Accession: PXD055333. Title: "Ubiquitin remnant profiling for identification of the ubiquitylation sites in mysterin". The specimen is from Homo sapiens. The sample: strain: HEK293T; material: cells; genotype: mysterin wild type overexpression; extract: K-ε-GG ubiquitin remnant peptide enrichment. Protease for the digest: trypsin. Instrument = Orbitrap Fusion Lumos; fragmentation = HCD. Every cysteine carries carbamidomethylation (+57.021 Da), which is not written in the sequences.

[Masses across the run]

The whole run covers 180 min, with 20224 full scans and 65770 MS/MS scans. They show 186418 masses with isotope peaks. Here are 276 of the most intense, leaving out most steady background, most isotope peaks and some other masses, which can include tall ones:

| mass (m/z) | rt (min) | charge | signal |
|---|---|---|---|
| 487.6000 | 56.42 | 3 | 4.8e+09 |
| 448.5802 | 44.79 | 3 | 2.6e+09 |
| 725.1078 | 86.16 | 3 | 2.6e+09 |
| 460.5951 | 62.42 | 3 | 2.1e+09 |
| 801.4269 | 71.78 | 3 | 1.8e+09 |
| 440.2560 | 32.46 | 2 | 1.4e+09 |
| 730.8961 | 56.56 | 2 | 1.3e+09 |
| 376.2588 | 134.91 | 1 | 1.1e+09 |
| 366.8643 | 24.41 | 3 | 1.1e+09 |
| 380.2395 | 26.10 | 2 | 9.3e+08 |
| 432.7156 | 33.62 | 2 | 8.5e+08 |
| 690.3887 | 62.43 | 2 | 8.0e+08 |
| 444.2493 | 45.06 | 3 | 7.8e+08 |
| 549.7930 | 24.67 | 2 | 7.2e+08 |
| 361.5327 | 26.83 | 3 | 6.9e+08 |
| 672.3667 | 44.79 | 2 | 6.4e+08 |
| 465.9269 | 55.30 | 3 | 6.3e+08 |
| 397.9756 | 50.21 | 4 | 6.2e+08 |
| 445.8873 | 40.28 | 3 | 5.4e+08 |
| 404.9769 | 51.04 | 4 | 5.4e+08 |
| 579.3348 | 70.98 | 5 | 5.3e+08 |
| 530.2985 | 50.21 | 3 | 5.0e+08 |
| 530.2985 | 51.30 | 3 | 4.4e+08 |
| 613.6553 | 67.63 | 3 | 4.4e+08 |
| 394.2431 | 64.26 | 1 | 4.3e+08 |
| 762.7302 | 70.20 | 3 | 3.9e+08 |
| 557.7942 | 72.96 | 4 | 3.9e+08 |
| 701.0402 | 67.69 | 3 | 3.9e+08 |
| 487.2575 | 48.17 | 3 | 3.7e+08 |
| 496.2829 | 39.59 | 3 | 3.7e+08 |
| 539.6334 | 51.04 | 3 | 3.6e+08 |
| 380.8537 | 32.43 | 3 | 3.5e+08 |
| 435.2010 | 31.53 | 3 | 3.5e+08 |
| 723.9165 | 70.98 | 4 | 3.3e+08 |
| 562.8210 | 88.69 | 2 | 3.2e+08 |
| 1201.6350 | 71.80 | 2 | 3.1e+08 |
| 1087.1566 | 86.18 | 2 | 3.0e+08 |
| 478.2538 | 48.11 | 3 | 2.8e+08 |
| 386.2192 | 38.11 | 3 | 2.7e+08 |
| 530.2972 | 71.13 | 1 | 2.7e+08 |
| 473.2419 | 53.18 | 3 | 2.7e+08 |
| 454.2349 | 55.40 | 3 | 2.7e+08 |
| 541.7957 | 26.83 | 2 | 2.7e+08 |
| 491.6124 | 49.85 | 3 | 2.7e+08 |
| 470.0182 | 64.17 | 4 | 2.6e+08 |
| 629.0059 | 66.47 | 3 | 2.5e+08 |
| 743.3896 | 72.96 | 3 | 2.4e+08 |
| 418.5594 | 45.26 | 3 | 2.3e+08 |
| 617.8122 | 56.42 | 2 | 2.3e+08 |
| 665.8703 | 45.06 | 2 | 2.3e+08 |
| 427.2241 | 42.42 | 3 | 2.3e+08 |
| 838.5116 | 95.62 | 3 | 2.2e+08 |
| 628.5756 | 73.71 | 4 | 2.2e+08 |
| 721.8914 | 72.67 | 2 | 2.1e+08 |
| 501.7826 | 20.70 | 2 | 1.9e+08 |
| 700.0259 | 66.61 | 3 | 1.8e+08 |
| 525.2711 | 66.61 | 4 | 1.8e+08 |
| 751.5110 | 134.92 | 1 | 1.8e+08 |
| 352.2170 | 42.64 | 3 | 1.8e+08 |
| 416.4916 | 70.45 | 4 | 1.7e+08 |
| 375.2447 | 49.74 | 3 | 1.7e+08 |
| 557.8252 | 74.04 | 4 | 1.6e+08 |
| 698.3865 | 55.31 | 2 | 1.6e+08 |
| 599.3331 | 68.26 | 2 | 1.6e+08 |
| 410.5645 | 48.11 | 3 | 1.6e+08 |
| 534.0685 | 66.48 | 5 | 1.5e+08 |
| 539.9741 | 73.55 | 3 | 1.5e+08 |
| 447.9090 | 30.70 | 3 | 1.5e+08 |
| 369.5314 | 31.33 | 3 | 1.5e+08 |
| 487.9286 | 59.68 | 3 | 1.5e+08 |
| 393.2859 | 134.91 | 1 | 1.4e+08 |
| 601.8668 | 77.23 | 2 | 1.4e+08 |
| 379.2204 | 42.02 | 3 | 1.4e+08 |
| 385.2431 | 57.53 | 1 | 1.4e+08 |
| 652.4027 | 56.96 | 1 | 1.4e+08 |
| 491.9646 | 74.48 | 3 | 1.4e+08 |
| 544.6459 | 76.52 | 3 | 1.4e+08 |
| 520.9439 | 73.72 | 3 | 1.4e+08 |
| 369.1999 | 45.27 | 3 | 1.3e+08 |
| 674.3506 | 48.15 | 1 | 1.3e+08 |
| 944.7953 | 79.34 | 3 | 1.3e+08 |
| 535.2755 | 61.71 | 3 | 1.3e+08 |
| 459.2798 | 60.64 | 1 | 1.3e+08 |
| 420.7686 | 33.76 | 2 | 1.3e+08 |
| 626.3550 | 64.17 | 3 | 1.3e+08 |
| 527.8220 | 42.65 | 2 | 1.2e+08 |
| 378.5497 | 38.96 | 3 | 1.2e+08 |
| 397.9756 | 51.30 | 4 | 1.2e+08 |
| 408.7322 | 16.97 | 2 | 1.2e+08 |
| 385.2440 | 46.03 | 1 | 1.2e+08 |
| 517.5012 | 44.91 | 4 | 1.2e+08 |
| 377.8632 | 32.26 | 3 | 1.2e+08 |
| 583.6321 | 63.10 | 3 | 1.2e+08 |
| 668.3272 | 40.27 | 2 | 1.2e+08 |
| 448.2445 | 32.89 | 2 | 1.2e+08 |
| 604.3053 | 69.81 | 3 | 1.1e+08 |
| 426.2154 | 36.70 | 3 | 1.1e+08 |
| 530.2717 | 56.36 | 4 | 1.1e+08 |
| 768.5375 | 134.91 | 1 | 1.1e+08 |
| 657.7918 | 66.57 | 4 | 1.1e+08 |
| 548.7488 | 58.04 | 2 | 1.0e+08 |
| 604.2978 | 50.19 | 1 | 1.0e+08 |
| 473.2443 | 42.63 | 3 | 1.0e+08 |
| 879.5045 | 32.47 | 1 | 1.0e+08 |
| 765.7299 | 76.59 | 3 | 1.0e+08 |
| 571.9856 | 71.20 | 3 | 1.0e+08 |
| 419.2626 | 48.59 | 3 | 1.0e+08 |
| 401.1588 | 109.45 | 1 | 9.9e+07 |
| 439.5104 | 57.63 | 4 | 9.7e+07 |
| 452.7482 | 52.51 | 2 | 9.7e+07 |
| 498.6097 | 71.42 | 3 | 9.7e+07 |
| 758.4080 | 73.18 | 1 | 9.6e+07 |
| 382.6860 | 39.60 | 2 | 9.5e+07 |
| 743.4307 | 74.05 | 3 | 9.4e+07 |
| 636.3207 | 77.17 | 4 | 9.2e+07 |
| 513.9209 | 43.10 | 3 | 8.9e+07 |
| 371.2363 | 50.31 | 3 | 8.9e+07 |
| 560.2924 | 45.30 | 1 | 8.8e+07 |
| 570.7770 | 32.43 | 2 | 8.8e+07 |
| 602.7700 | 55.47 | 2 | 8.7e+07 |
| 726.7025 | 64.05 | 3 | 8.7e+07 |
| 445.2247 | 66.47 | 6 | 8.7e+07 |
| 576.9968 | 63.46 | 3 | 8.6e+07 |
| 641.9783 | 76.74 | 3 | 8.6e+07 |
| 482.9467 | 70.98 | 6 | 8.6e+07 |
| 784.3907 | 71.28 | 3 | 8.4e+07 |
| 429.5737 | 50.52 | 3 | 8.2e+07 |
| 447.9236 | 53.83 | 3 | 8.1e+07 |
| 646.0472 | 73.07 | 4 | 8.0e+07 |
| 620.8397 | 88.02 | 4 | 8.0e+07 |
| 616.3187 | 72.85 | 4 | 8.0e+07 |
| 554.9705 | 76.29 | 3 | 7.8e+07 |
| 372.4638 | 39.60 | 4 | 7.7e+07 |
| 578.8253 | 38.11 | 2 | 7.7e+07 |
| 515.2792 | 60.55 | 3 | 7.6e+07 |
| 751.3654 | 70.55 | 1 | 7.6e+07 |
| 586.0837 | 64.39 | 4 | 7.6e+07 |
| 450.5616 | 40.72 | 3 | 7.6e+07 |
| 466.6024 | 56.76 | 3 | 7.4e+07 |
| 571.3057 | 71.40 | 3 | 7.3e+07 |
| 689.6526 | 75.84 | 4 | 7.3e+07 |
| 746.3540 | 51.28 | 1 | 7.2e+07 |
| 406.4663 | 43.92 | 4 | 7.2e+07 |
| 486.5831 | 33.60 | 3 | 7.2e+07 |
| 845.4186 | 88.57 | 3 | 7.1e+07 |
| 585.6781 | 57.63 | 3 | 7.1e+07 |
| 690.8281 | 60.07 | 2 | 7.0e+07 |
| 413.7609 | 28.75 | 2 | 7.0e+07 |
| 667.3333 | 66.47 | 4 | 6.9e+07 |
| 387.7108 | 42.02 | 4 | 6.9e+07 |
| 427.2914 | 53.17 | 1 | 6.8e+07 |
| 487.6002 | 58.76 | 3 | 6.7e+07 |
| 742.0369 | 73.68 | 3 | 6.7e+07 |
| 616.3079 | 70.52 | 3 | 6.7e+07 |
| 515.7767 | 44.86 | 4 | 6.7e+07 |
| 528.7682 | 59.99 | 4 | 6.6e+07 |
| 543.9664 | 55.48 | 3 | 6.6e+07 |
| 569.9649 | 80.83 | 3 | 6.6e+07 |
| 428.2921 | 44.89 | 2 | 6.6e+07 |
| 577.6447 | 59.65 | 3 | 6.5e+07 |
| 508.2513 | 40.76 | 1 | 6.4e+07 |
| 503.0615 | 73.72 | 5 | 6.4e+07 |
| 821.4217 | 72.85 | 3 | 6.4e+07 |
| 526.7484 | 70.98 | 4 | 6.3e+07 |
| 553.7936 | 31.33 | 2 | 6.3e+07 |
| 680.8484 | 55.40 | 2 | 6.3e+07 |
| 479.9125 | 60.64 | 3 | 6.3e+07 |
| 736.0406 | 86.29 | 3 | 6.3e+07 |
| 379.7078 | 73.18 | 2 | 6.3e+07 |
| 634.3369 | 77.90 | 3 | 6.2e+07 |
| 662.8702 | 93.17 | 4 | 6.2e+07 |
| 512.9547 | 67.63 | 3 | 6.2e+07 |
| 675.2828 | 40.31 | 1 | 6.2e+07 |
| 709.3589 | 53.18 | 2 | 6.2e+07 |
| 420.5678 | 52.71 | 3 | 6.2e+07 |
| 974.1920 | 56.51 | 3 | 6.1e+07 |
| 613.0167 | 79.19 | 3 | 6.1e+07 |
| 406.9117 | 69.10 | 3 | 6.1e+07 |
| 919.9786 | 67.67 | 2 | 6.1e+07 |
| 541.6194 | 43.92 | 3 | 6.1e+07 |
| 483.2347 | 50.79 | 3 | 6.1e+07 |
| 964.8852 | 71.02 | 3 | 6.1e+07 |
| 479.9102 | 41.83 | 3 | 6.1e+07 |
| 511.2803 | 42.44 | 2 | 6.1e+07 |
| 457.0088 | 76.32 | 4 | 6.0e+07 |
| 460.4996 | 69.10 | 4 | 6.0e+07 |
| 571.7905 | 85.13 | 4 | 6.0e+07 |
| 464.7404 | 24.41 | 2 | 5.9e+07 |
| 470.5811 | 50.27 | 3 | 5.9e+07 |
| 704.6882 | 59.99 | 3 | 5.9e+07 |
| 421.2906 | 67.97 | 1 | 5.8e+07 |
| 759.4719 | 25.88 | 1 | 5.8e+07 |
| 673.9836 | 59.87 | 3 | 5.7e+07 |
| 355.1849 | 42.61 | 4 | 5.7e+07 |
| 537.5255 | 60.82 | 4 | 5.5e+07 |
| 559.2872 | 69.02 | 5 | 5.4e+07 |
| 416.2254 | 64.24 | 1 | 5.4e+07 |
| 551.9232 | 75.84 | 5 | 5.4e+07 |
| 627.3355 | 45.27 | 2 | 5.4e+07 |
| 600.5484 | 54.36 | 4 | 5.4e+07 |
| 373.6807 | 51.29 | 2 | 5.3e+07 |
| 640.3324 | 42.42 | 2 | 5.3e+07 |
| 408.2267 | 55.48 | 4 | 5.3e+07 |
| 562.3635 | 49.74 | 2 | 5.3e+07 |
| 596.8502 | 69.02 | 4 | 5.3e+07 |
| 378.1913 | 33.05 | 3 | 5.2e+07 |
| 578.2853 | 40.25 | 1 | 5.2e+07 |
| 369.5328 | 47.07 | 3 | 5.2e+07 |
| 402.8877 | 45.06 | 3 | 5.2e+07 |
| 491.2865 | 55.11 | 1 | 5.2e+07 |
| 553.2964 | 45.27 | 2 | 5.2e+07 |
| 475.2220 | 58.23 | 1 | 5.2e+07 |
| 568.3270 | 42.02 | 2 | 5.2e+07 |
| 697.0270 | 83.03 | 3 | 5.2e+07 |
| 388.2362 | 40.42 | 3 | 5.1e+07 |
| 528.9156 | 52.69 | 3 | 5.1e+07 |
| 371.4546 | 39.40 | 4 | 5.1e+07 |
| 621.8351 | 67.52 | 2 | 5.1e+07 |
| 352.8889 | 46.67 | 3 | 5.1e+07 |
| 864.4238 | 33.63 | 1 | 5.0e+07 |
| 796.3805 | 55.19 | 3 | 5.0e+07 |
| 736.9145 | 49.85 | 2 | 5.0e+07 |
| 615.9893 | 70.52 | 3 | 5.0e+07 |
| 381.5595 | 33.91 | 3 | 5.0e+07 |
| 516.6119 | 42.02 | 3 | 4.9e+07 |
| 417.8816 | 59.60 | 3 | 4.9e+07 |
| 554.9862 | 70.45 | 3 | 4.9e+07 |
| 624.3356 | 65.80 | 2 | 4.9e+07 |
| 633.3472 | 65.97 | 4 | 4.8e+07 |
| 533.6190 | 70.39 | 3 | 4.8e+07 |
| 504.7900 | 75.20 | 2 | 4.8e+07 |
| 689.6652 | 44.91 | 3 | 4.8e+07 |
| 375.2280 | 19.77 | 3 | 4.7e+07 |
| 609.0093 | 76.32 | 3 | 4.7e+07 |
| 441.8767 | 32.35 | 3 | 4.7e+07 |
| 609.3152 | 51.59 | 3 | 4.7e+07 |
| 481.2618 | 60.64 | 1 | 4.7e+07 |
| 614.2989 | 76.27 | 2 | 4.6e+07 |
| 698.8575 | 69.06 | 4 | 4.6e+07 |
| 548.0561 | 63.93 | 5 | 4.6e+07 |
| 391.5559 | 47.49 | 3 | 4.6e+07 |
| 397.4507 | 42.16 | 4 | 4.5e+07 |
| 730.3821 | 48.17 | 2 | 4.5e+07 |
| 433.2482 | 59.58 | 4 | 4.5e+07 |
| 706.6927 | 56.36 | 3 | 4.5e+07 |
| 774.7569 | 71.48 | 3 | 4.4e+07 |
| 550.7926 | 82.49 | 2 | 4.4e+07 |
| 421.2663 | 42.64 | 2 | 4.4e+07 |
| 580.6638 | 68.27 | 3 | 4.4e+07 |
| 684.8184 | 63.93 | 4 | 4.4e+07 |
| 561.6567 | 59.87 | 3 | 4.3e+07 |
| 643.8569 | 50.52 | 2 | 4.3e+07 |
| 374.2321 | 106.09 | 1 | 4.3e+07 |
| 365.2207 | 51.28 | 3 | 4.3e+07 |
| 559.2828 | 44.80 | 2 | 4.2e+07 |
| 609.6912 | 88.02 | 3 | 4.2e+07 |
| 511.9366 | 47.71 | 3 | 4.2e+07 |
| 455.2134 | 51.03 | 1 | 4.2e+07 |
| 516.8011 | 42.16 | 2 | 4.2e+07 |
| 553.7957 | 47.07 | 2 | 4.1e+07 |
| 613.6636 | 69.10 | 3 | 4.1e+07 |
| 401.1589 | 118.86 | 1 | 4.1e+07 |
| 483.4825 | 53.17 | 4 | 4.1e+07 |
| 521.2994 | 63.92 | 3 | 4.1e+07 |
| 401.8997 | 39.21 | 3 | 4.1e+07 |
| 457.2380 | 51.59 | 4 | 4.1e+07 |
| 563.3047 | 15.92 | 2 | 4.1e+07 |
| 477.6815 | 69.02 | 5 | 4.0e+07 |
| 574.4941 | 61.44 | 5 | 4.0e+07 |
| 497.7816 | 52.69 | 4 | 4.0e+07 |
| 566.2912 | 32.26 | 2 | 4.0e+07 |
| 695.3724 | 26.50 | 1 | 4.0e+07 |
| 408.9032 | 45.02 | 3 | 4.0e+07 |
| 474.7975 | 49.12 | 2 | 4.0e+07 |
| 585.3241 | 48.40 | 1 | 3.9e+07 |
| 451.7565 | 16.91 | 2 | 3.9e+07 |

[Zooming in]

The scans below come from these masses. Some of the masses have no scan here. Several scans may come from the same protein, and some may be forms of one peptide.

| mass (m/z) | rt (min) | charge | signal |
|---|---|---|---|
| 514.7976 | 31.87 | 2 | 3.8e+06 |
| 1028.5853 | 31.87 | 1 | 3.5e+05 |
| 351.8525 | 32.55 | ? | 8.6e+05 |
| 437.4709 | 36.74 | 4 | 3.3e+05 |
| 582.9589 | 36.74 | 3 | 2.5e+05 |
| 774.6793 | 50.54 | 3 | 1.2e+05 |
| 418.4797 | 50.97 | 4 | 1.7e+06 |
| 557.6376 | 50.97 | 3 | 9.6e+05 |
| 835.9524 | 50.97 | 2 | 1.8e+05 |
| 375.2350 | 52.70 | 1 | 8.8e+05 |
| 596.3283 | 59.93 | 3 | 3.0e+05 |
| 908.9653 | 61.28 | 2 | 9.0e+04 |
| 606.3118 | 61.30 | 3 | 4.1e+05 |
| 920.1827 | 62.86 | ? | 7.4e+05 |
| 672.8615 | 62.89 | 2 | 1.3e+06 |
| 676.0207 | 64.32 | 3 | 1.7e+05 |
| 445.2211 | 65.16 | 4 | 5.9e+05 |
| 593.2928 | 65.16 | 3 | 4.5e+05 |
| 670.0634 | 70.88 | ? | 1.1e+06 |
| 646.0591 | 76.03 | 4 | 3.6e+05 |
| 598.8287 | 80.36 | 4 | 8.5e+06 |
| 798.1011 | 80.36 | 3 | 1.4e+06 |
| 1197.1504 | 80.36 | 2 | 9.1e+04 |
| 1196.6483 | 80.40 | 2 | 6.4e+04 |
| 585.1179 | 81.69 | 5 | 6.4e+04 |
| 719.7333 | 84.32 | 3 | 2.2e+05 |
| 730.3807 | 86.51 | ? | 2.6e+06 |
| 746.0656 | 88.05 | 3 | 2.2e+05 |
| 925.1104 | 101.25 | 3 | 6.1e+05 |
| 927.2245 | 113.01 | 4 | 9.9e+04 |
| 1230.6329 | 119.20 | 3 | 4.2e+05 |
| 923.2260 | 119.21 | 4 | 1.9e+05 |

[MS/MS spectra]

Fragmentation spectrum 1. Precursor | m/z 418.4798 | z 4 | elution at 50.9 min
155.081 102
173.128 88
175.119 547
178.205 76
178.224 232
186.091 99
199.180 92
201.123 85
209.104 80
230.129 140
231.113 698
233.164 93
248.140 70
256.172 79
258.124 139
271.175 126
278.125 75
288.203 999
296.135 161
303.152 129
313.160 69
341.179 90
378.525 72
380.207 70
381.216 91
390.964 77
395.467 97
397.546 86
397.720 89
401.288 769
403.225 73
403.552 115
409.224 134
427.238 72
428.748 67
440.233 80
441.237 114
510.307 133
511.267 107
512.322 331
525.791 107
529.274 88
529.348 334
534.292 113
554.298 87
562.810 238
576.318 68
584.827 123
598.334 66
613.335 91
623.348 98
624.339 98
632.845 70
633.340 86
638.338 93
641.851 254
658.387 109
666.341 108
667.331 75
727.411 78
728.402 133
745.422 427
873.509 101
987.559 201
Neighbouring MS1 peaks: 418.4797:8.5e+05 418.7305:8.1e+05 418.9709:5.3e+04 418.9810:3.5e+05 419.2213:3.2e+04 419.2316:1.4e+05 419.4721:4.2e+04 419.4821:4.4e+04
Ranked matches:
#1 QFLSAHK[+114.0429]SEQLLR: almost certain
Protein: E3 ubiquitin-protein ligase RNF213 (RNF213, Q63HN8)
Explained peaks: 173.128: internal-LS-28; 175.119: y1; 201.123: internal-LS; 209.104: internal-AH; 248.140: a2; 258.124: b2-18; 271.175: y2-17; 278.125: internal-SAH-18; 288.203: y2; 296.135: internal-SAH; 380.207: internal-HK[+114.0429]; 401.288: y3; 512.322: y4-17; 529.274: b5-18; 529.348: y4; 554.298: y8-17^2; 562.810: y8^2; 598.334: y9^2; 632.845: y10-18^2; 633.340: y10-17^2; 641.851: y10^2; 658.387: y5; 666.341: b6-18; 667.331: b6-17; 727.411: y6-18; 728.402: y6-17; 745.422: y6; 987.559: y7

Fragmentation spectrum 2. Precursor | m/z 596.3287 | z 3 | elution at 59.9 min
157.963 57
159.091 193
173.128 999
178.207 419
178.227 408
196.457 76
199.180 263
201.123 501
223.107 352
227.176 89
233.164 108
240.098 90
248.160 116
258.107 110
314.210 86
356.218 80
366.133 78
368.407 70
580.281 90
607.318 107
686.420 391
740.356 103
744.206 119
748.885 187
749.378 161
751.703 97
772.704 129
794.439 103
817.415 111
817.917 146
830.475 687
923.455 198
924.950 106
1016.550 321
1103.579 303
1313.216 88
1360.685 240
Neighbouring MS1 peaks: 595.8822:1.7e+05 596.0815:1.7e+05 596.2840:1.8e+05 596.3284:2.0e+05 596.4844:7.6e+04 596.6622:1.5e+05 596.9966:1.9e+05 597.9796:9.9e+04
Ranked matches:
#1 TVIIEQSWGSPK[+114.0429]VTK: almost certain
Protein: 60 kDa heat shock protein, mitochondrial (HSPD1, P10809)
Explained peaks: 159.091: Imm-W; 173.128: a2; 199.180: internal-II-28; 201.123: b2; 227.176: internal-II; 240.098: internal-EQ-18; 248.160: y2; 258.107: internal-EQ; 314.210: b3; 356.218: internal-IIE; 607.318: y10-18^2; 686.420: y5; 830.475: y7; 1016.550: y8; 1103.579: y9; 1360.685: y11

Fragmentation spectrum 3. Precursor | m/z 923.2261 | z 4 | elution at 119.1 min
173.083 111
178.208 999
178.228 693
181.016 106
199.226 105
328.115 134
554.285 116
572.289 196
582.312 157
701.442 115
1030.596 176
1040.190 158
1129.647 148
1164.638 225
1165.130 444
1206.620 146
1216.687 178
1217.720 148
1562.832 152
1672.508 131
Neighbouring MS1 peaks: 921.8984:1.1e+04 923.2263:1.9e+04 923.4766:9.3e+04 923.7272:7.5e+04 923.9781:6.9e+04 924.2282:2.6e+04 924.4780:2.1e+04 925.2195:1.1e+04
Ranked matches:
#1 ESEILPEMASQFPEEILLASCVSVWK[+114.0429]TAAVLK: about even
#2 ESEILPEMASQFPEEILLASCVSVWKTAAVLK[+114.0429]: less likely
The site of the modification is ambiguous.
Protein: E3 ubiquitin-protein ligase RNF213 (RNF213, Q63HN8), if the peptide is right
Explained peaks, assuming the first: 328.115: b3-18; 554.285: b5-18; 572.289: b5; 582.312: internal-PEEIL; 1030.596: y8; 1040.190: y27^3; 1129.647: y9; 1164.638: y20^2; 1216.687: y10; 1562.832: y13

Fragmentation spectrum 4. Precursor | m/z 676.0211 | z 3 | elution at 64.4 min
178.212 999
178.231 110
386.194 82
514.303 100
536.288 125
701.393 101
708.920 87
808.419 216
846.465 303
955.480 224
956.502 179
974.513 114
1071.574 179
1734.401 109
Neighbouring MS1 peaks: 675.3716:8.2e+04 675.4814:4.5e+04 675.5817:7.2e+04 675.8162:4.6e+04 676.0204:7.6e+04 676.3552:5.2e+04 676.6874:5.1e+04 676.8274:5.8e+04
Ranked matches:
#1 LQLHQGMFPQAMK[+114.0429]NLR: highly likely
Protein: Histone-lysine N-methyltransferase SMYD3 (SMYD3, Q9H7B4)
Explained peaks: 536.288: y8^2; 808.419: b7; 846.465: y6; 955.480: b8; 974.513: y7; 1071.574: y8

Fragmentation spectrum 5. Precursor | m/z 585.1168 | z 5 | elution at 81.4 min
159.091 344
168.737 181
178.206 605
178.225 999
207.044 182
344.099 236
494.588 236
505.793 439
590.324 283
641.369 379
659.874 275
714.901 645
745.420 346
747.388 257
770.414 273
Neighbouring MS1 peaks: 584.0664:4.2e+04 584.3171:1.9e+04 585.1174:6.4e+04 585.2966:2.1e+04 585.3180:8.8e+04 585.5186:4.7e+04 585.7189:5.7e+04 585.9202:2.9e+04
Ranked matches:
#1 CQLK[+114.0429]HTIALWQFLSAHKSEQLLR: about even
Protein: E3 ubiquitin-protein ligase RNF213 (RNF213, Q63HN8), if the peptide is right
Explained peaks: 159.091: Imm-W; 505.793: y8^2; 590.324: b9^2; 641.369: y11^2; 714.901: y12^2; 745.420: y6; 747.388: b11^2; 770.414: y13-17^2

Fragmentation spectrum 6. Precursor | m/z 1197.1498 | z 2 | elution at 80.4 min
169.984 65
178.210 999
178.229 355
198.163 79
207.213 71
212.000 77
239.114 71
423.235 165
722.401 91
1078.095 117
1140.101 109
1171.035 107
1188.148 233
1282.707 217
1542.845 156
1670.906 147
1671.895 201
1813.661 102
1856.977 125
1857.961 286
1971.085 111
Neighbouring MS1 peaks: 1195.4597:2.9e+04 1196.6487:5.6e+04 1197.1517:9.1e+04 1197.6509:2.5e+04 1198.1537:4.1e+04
Ranked matches:
#1 HTIALWQFLSAHK[+114.0429]SEQLLR with an M+1 precursor: highly likely
Protein: E3 ubiquitin-protein ligase RNF213 (RNF213, Q63HN8)
Explained peaks: 239.114: b2; 423.235: b4; 722.401: b6; 1188.148: precursor-17^2; 1282.707: y10; 1542.845: y12; 1670.906: y13; 1671.895: y13 isotope; 1856.977: y14

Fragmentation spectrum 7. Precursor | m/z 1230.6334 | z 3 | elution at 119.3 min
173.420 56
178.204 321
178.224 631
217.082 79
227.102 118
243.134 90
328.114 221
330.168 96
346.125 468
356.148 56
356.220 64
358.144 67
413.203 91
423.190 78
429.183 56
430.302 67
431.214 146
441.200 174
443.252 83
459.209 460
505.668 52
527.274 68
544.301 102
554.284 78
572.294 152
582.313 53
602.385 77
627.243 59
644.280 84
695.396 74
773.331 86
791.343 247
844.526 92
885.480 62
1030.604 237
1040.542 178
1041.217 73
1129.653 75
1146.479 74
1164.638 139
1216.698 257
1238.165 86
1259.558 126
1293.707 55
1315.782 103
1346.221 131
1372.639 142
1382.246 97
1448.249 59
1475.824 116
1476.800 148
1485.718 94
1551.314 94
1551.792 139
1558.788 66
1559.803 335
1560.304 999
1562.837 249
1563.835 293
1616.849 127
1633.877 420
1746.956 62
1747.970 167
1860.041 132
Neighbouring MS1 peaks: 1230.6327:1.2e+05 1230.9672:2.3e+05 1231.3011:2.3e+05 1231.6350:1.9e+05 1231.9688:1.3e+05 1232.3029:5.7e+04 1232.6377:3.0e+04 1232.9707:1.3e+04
Ranked matches:
#1 ESEILPEMASQFPEEILLASCVSVWK[+114.0429]TAAVLK: almost certain
Protein: E3 ubiquitin-protein ligase RNF213 (RNF213, Q63HN8)
Explained peaks: 217.082: b2; 227.102: internal-PE; 243.134: internal-EI; 328.114: b3-18; 330.168: internal-SEI; 346.125: b3; 356.148: internal-PEE; 356.220: internal-EIL; 358.144: internal-PEM; 429.183: internal-PEMA; 430.302: y4; 431.214: a4; 441.200: b4-18; 443.252: internal-SEIL; 459.209: b4; 544.301: a5; 554.284: b5-18; 572.294: b5; 582.313: internal-PEEIL; 602.385: y6; 695.396: internal-PEEILL; 844.526: y7; 1030.604: y8; 1164.638: y20^2; 1216.698: y10; 1238.165: y21^2; 1315.782: y11; 1559.803: y27^2; 1560.304: y27^2 isotope; 1562.837: y13; 1563.835: y13 isotope; 1616.849: y14-17; 1633.877: y14; 1746.956: y15; 1860.041: y16

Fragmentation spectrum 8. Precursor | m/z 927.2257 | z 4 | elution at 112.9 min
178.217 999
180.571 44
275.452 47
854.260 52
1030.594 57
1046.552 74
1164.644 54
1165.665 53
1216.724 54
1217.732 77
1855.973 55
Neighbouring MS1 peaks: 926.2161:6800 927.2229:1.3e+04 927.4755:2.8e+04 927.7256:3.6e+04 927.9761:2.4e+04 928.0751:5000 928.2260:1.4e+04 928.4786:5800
Ranked matches:
#1 ESEILPEM[+15.9949]ASQFPEEILLASCVSVWK[+114.0429]TAAVLK: about even
#2 ESEILPEM[+15.9949]ASQFPEEILLASCVSVWKTAAVLK[+114.0429]: less likely
The site of the modification is ambiguous.
Protein: E3 ubiquitin-protein ligase RNF213 (RNF213, Q63HN8), if the peptide is right
Explained peaks, assuming the first: 1030.594: y8; 1164.644: y20^2; 1216.724: y10; 1217.732: y10 isotope

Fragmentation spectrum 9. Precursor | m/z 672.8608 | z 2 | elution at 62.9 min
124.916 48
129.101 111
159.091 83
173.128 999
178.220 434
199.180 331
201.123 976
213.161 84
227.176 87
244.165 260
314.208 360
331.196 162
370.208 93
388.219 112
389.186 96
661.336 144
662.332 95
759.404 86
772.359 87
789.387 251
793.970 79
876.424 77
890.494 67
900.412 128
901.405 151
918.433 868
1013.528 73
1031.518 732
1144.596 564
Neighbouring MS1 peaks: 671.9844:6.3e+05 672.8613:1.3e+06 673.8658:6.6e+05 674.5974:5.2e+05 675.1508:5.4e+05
Compared with scan 2, this peptide measures about 442.26 Da lighter. The peaks in common include that scan's b2 and b3. Moved by the same mass: that scan's y5 to 244.165 (y2 here), y7 to 388.219 (y4 here), y9 to 661.336 (y6 here), y11 to 918.433 (y8 here).
Ranked matches:
#1 TVIIEQSWGSPK: almost certain
Protein: 60 kDa heat shock protein, mitochondrial (HSPD1, P10809)
Explained peaks: 129.101: y1-18; 159.091: Imm-W; 173.128: a2; 199.180: internal-II-28; 201.123: b2; 213.161: internal-VI; 227.176: internal-II; 244.165: y2; 314.208: b3; 331.196: y3; 370.208: y4-18; 388.219: y4; 661.336: y6; 772.359: y7-17; 789.387: y7; 900.412: y8-18; 901.405: y8-17; 918.433: y8; 1031.518: y9; 1144.596: y10

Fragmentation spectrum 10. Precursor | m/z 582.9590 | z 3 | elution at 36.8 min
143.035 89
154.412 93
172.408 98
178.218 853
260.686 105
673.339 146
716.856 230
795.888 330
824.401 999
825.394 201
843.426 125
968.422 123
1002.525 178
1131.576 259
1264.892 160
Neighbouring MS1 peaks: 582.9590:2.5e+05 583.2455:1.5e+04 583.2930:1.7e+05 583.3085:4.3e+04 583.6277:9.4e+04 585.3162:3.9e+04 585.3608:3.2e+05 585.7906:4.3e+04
Ranked matches:
#1 VGGTSDVEVNEK[+114.0429]KDR: about even
#2 VGGTSDVEVNEKK[+114.0429]DR: about even
The site of the modification is ambiguous.
Protein: 60 kDa heat shock protein, mitochondrial (HSPD1, P10809)
Explained peaks, assuming the first: 673.339: y10^2; 716.856: y11^2; 795.888: y13^2; 824.401: y14^2; 1002.525: y7; 1131.576: y8

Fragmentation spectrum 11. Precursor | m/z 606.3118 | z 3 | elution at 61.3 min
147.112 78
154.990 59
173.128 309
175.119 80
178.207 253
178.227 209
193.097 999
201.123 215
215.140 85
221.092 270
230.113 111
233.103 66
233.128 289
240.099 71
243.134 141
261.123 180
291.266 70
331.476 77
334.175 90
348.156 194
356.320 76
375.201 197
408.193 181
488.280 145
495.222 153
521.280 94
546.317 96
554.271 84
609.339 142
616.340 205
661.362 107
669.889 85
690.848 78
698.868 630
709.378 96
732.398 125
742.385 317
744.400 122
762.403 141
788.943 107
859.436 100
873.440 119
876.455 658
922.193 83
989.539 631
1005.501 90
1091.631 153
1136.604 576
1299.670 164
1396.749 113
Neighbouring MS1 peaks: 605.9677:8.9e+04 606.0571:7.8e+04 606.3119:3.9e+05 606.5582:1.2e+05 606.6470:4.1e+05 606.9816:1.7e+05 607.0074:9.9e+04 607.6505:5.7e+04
Ranked matches:
#1 GYISPYFINTSK[+114.0429]GQK: highly likely
#2 GYISPYFINTSKGQK[+114.0429]: less likely
The site of the modification is ambiguous.
Protein: 60 kDa heat shock protein, mitochondrial (HSPD1, P10809)
Explained peaks, assuming the first: 147.112: y1; 173.128: internal-IS-28; 193.097: a2; 201.123: internal-IS; 221.092: b2; 233.128: internal-PY-28; 261.123: internal-PY; 334.175: b3; 348.156: internal-SPY; 375.201: internal-FIN; 408.193: internal-PYF; 495.222: internal-SPYF; 661.362: y5; 698.868: y11^2; 742.385: y12^2; 744.400: y6-18; 762.403: y6; 859.436: y7-17; 876.455: y7; 989.539: y8; 1136.604: y9; 1299.670: y10

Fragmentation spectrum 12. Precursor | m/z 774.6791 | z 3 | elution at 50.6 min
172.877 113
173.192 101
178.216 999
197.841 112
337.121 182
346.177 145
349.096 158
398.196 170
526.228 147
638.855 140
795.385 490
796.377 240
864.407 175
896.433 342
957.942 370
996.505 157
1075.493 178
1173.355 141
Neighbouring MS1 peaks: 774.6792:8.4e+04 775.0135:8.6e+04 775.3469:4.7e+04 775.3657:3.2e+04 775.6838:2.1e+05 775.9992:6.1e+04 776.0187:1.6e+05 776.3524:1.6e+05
Ranked matches: no reliable match

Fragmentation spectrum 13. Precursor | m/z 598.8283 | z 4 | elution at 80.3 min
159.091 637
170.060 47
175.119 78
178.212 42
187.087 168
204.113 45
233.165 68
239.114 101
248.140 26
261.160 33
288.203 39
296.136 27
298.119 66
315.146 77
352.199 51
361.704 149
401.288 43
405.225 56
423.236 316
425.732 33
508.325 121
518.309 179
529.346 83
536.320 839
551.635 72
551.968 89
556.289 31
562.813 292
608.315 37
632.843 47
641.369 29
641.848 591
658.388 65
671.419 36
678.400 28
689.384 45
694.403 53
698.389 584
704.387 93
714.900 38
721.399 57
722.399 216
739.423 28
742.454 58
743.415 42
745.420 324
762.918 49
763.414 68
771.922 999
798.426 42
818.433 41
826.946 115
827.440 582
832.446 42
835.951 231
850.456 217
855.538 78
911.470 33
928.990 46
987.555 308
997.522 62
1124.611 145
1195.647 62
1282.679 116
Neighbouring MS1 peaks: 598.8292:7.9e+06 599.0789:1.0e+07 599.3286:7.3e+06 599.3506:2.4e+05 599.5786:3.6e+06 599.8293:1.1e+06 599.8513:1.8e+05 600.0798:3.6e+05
Compared with scan 1, this peptide measures about 721.39 Da heavier. The peaks in common include scan 1's y2, y3, y4, y5, y6, y7, y8^2 and y10^2.
Ranked matches:
#1 HTIALWQFLSAHK[+114.0429]SEQLLR: almost certain
Protein: E3 ubiquitin-protein ligase RNF213 (RNF213, Q63HN8)
Explained peaks: 159.091: Imm-W; 175.119: y1; 233.165: internal-FL-28; 239.114: b2; 261.160: internal-FL; 288.203: y2; 296.136: internal-SAH; 315.146: internal-WQ; 352.199: b3; 361.704: b6^2; 401.288: y3; 405.225: b4-18; 423.236: b4; 425.732: b7^2; 508.325: a5; 518.309: b5-18; 529.346: y4; 536.320: b5; 562.813: y8^2; 632.843: y10-18^2; 641.848: y10^2; 658.388: y5; 689.384: y11-18^2; 694.403: a6; 698.389: y11^2; 704.387: b6-18; 722.399: b6; 745.420: y6; 762.918: y12-18^2; 763.414: y12-17^2; 771.922: y12^2; 826.946: y13-18^2; 827.440: y13-17^2; 832.446: b7-18; 835.951: y13^2; 850.456: b7; 928.990: y14^2; 987.555: y7; 997.522: b8; 1124.611: y8; 1195.647: y9; 1282.679: y10

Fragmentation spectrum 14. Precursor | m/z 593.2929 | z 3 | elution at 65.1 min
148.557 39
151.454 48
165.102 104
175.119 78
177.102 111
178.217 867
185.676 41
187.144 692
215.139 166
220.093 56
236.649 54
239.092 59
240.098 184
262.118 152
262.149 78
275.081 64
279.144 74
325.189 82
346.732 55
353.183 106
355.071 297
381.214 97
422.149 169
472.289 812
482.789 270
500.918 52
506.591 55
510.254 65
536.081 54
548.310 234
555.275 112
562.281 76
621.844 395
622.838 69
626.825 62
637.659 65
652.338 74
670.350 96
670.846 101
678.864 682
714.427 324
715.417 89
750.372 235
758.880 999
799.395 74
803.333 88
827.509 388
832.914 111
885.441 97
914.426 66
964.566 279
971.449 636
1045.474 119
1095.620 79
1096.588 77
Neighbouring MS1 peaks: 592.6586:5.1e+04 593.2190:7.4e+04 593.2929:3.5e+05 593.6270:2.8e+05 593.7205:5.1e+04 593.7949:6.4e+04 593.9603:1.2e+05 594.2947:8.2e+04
Ranked matches:
#1 GGFCNFMHLK[+114.0429]PISR: almost certain
Protein: Splicing factor U2AF 35 kDa subunit (U2AF1, Q01081)
Explained peaks: 175.119: y1; 236.649: y4^2; 262.118: b3; 262.149: y2; 275.081: internal-CN; 422.149: b4; 472.289: y4; 482.789: y7^2; 548.310: y8^2; 555.275: y12^3; 621.844: y9^2; 670.350: y10-17^2; 670.846: y10-17^2 isotope; 678.864: y10^2; 714.427: y5; 750.372: y11-17^2; 758.880: y11^2; 827.509: y6; 964.566: y7; 1095.620: y8

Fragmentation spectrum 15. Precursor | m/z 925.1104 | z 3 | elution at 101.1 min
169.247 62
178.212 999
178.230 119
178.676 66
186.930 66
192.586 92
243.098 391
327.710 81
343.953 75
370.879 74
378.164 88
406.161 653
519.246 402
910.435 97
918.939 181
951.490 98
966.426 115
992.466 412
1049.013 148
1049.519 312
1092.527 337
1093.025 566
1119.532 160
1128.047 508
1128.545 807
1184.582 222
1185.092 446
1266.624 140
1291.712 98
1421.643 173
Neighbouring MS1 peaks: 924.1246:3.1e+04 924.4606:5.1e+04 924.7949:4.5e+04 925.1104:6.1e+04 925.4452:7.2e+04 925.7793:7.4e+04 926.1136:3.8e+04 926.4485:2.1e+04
Ranked matches:
#1 [+42.0106]-AEYLASIFGTEKDKVNCSFYFK[+114.0429]: about even
#2 [+42.0106]-AEYLASIFGTEKDK[+114.0429]VNCSFYFK: less likely
#3 [+42.0106]-AEYLASIFGTEK[+114.0429]DKVNCSFYFK: less likely
The site of the modification is ambiguous.
Protein: Splicing factor U2AF 35 kDa subunit (U2AF1, Q01081) (or a close relative)
Explained peaks, assuming the first: 243.098: b2; 378.164: a3; 406.161: b3; 519.246: b4; 918.939: y14^2; 992.466: y15^2; 1049.013: y16^2; 1049.519: y16^2 isotope; 1092.527: y17^2; 1093.025: b19-18^2; 1119.532: y18-17^2; 1128.047: y18^2; 1128.545: y18^2 isotope; 1184.582: y19^2; 1185.092: y19^2 isotope; 1421.643: y10

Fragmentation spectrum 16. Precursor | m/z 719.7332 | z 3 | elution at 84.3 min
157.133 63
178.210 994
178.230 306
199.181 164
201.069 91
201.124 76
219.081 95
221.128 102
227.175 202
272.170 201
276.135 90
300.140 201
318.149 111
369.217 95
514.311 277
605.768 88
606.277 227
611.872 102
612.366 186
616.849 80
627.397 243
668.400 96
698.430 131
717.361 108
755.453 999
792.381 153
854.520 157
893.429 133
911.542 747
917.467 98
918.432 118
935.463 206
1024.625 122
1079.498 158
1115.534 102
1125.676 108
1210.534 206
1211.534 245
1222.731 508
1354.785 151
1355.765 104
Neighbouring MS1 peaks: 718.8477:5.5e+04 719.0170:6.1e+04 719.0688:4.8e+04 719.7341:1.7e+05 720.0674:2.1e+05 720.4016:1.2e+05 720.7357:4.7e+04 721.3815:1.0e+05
Ranked matches:
#1 MSVFQTQLPTLGVGALK[+114.0429]PR: almost certain
Protein: Protein transport protein Sec24A (SEC24A, O95486)
Explained peaks: 201.069: b2-18; 219.081: b2; 272.170: y2; 276.135: internal-FQ; 300.140: b3-18; 318.149: b3; 369.217: internal-PTLG; 514.311: y3; 611.872: y11^2; 627.397: y4; 668.400: y12^2; 698.430: y5; 755.453: y6; 854.520: y7; 911.542: y8; 917.467: b8-18; 918.432: b8-17; 935.463: b8; 1024.625: y9; 1125.676: y10; 1222.731: y11

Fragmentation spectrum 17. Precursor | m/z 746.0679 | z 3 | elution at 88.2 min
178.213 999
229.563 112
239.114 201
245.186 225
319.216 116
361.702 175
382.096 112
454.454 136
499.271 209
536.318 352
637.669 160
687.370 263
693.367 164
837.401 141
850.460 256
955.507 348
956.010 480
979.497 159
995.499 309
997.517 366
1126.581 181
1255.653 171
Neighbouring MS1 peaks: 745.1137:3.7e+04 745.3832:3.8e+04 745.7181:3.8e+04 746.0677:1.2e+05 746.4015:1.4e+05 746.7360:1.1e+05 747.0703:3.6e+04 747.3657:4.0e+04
Relative to scan 13, the neutral mass is about 156.10 Da lighter. Recurring here: that scan's b2, b5, b6^2, b7 and b8. Moved by the same mass: scan 13's y3 to 245.186 (y2 here), y10 to 1126.581 (y9 here).
Ranked matches:
#1 HTIALWQFLSAHK[+114.0429]SEQLL: highly likely
Protein: E3 ubiquitin-protein ligase RNF213 (RNF213, Q63HN8)
Explained peaks: 239.114: b2; 245.186: y2; 361.702: b6^2; 499.271: b8^2; 536.318: b5; 850.460: b7; 979.497: b8-18; 997.517: b8; 1126.581: y9

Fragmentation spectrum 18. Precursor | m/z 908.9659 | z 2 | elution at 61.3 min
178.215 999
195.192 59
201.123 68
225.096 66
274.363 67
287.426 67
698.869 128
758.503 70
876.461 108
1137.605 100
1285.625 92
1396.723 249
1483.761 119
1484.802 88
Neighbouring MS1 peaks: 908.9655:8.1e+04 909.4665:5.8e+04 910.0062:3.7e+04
Ranked matches:
#1 GYISPYFINTSK[+114.0429]GQK: about even
#2 GYISPYFINTSKGQK[+114.0429]: less likely
The site of the modification is ambiguous.
Protein: 60 kDa heat shock protein, mitochondrial (HSPD1, P10809), if the peptide is right
Explained peaks, assuming the first: 698.869: y11^2; 876.461: y7; 1396.723: y11; 1483.761: y12

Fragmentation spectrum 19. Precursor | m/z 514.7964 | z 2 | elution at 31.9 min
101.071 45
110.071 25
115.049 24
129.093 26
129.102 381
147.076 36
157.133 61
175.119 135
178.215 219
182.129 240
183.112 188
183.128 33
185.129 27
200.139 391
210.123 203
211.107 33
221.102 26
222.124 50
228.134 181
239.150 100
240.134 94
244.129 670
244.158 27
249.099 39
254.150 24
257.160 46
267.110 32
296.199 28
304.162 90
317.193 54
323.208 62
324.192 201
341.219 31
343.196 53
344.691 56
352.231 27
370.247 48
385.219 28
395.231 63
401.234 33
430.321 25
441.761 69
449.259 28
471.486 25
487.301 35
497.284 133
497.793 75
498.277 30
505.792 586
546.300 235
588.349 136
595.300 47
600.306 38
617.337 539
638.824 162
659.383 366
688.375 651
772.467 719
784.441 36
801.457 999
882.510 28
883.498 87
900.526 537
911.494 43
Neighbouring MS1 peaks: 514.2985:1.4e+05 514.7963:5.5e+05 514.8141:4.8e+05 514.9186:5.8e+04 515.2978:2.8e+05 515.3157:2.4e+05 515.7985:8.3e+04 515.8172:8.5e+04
Ranked matches:
#1 QVLAAK[+114.0429]ER: almost certain
Protein: Tumor protein D54 (TPD52L2, O43399)
Explained peaks: 101.071: a1; 157.133: internal-LA-28; 175.119: y1; 185.129: internal-LA; 200.139: a2; 210.123: b2-18; 211.107: b2-17; 228.134: b2; 304.162: y2; 323.208: b3-18; 324.192: b3-17; 341.219: b3; 344.691: y5^2; 385.219: internal-AAK[+114.0429]; 395.231: b4-17; 401.234: y6^2; 441.761: y7-18^2; 505.792: precursor-18^2; 546.300: y3; 600.306: y4-17; 617.337: y4; 688.375: y5; 801.457: y6; 882.510: y7-18; 883.498: y7-17; 900.526: y7

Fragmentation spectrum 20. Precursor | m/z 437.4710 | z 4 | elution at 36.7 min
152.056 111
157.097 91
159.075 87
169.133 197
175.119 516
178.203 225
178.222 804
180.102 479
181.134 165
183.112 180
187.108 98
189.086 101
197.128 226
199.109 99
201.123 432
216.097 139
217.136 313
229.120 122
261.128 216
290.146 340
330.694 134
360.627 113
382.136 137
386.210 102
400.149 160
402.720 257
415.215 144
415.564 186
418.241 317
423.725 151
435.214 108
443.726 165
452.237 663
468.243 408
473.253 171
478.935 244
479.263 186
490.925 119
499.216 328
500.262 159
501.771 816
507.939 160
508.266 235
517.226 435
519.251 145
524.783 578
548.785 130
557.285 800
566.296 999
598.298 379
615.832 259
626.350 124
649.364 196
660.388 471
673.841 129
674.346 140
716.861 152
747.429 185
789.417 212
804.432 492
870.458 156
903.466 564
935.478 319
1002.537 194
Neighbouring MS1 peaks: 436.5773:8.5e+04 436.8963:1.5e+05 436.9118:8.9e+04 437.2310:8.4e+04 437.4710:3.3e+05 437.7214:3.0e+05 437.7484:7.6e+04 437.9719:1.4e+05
Ranked matches:
#1 VGGTSDVEVNEK[+114.0429]KDR: highly likely
#2 VGGTSDVEVNEKK[+114.0429]DR: less likely
The site of the modification is ambiguous.
Protein: 60 kDa heat shock protein, mitochondrial (HSPD1, P10809)
Explained peaks, assuming the first: 157.097: b2; 159.075: internal-GT; 175.119: y1; 189.086: internal-TS; 201.123: internal-VE-28; 216.097: internal-GGT; 229.120: internal-VE; 290.146: y2; 330.694: y4^2; 386.210: y5-18^2; 418.241: y3; 443.726: y6-17^2; 452.237: y6^2; 499.216: b6-18; 501.771: y7^2; 517.226: b6; 557.285: y8-18^2; 566.296: y8^2; 615.832: y9^2; 660.388: y4; 716.861: y11^2; 789.417: y5; 903.466: y6; 1002.537: y7

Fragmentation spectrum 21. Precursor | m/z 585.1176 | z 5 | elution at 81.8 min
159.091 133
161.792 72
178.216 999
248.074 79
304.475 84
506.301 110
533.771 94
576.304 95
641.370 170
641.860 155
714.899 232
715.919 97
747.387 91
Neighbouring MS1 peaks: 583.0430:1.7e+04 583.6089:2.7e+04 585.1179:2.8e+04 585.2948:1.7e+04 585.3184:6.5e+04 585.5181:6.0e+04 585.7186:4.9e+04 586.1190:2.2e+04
Ranked matches:
#1 CQLK[+114.0429]HTIALWQFLSAHKSEQLLR: about even
Protein: E3 ubiquitin-protein ligase RNF213 (RNF213, Q63HN8), if the peptide is right
Explained peaks: 159.091: Imm-W; 533.771: b8^2; 576.304: y10-17^2; 641.370: y11^2; 714.899: y12^2; 747.387: b11^2

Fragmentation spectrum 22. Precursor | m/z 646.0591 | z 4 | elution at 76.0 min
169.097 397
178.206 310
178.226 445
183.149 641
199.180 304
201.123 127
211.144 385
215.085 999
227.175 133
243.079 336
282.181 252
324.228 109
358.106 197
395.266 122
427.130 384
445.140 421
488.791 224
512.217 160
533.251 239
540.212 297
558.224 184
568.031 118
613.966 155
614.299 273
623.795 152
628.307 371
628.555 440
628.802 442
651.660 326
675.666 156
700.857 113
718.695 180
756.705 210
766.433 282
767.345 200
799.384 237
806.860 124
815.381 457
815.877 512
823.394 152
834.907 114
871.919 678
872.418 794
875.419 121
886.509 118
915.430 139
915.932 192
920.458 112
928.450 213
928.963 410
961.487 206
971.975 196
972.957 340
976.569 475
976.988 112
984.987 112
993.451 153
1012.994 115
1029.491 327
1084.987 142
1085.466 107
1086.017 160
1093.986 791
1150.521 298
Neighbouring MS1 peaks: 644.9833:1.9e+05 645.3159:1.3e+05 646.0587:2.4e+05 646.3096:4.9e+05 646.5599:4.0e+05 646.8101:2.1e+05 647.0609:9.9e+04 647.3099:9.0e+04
Ranked matches: none found

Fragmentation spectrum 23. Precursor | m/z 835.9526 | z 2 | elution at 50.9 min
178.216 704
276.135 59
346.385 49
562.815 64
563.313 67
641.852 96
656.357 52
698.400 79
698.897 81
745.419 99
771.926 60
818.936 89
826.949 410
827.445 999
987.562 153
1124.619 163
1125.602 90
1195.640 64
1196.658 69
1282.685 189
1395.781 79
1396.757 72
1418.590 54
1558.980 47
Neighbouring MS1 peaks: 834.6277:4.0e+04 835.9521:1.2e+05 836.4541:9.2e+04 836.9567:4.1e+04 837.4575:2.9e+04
The same neutral mass as scan 1, at another charge and at about the same time. Shared peaks include scan 1's y6, y7, y8^2 and y10^2.
Ranked matches:
#1 QFLSAHK[+114.0429]SEQLLR: almost certain
Protein: E3 ubiquitin-protein ligase RNF213 (RNF213, Q63HN8)
Explained peaks: 276.135: b2; 562.815: y8^2; 563.313: y8^2 isotope; 641.852: y10^2; 698.400: y11^2; 698.897: y11^2 isotope; 745.419: y6; 771.926: y12^2; 826.949: precursor-18^2; 827.445: precursor-17^2; 987.562: y7; 1124.619: y8; 1195.640: y9; 1282.685: y10; 1395.781: y11

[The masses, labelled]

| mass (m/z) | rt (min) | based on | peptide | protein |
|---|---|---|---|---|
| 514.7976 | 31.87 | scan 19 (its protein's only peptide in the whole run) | QVLAAK[+114.0429]ER | TPD52L2 (rests on one peptide) |
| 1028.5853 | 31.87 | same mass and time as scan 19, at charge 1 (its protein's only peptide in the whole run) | QVLAAK[+114.0429]ER | TPD52L2 (rests on one peptide) |
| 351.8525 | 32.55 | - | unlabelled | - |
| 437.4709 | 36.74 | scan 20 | VGGTSDVEVNEK[+114.0429]KDR (site uncertain) | HSPD1 |
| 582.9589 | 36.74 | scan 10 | VGGTSDVEVNEK[+114.0429]KDR (site uncertain) | HSPD1 |
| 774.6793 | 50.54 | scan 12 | unlabelled | - |
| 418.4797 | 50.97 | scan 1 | QFLSAHK[+114.0429]SEQLLR | RNF213 |
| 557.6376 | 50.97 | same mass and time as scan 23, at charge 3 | QFLSAHK[+114.0429]SEQLLR | RNF213 |
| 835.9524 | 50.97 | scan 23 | QFLSAHK[+114.0429]SEQLLR | RNF213 |
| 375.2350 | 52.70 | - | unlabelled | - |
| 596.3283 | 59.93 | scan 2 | TVIIEQSWGSPK[+114.0429]VTK | HSPD1 |
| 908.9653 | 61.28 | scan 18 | GYISPYFINTSK[+114.0429]GQK (uncertain) | HSPD1, if the peptide is right |
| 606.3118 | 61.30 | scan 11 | GYISPYFINTSK[+114.0429]GQK (site uncertain) | HSPD1 |
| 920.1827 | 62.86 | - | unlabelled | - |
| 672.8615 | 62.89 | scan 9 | TVIIEQSWGSPK | HSPD1 |
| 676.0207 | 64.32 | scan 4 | LQLHQGMFPQAMK[+114.0429]NLR | SMYD3 |
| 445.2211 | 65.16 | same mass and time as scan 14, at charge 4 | GGFCNFMHLK[+114.0429]PISR | U2AF1 |
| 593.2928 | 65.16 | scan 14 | GGFCNFMHLK[+114.0429]PISR | U2AF1 |
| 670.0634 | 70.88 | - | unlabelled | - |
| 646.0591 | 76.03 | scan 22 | unlabelled | - |
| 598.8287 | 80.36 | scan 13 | HTIALWQFLSAHK[+114.0429]SEQLLR | RNF213 |
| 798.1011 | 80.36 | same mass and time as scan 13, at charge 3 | HTIALWQFLSAHK[+114.0429]SEQLLR | RNF213 |
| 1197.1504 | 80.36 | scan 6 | HTIALWQFLSAHK[+114.0429]SEQLLR with an M+1 precursor | RNF213 |
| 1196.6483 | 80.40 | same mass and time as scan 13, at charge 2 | HTIALWQFLSAHK[+114.0429]SEQLLR | RNF213 |
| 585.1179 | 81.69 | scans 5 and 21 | CQLK[+114.0429]HTIALWQFLSAHKSEQLLR (uncertain) | RNF213, if the peptide is right |
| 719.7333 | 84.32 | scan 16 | MSVFQTQLPTLGVGALK[+114.0429]PR | SEC24A |
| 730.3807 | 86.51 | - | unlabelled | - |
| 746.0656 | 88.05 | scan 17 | HTIALWQFLSAHK[+114.0429]SEQLL | RNF213 |
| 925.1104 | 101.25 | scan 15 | [+42.0106]-AEYLASIFGTEKDKVNCSFYFK[+114.0429] (site uncertain) | U2AF1 (or a close relative) |
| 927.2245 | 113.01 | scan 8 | ESEILPEM[+15.9949]ASQFPEEILLASCVSVWK[+114.0429]TAAVLK (only a guess) | RNF213, if the peptide is right |
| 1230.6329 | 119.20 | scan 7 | ESEILPEMASQFPEEILLASCVSVWK[+114.0429]TAAVLK | RNF213 |
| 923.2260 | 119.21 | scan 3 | ESEILPEMASQFPEEILLASCVSVWK[+114.0429]TAAVLK (only a guess) | RNF213, if the peptide is right |

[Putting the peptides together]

- Scans 1, 6, 7, 13, 17 and 23: 4 peptides of E3 ubiquitin-protein ligase RNF213 (RNF213, Q63HN8). These scans cover residues 5074-5092 and 5170-5201 of its 5207 residues. Scans 3, 5, 8 and 21 may belong here too.
- Scans 2, 9, 10, 11 and 20: 4 peptides of 60 kDa heat shock protein, mitochondrial (HSPD1, P10809). These scans cover residues 61-75, 222-236 and 406-420 of its 573 residues. Scan 18 may belong here too.
- Scans 14 and 15: 2 peptides of Splicing factor U2AF 35 kDa subunit (U2AF1, Q01081). These scans cover residues 2-23 and 166-179 of its 240 residues. 1 of the peptides could also come from a close relative.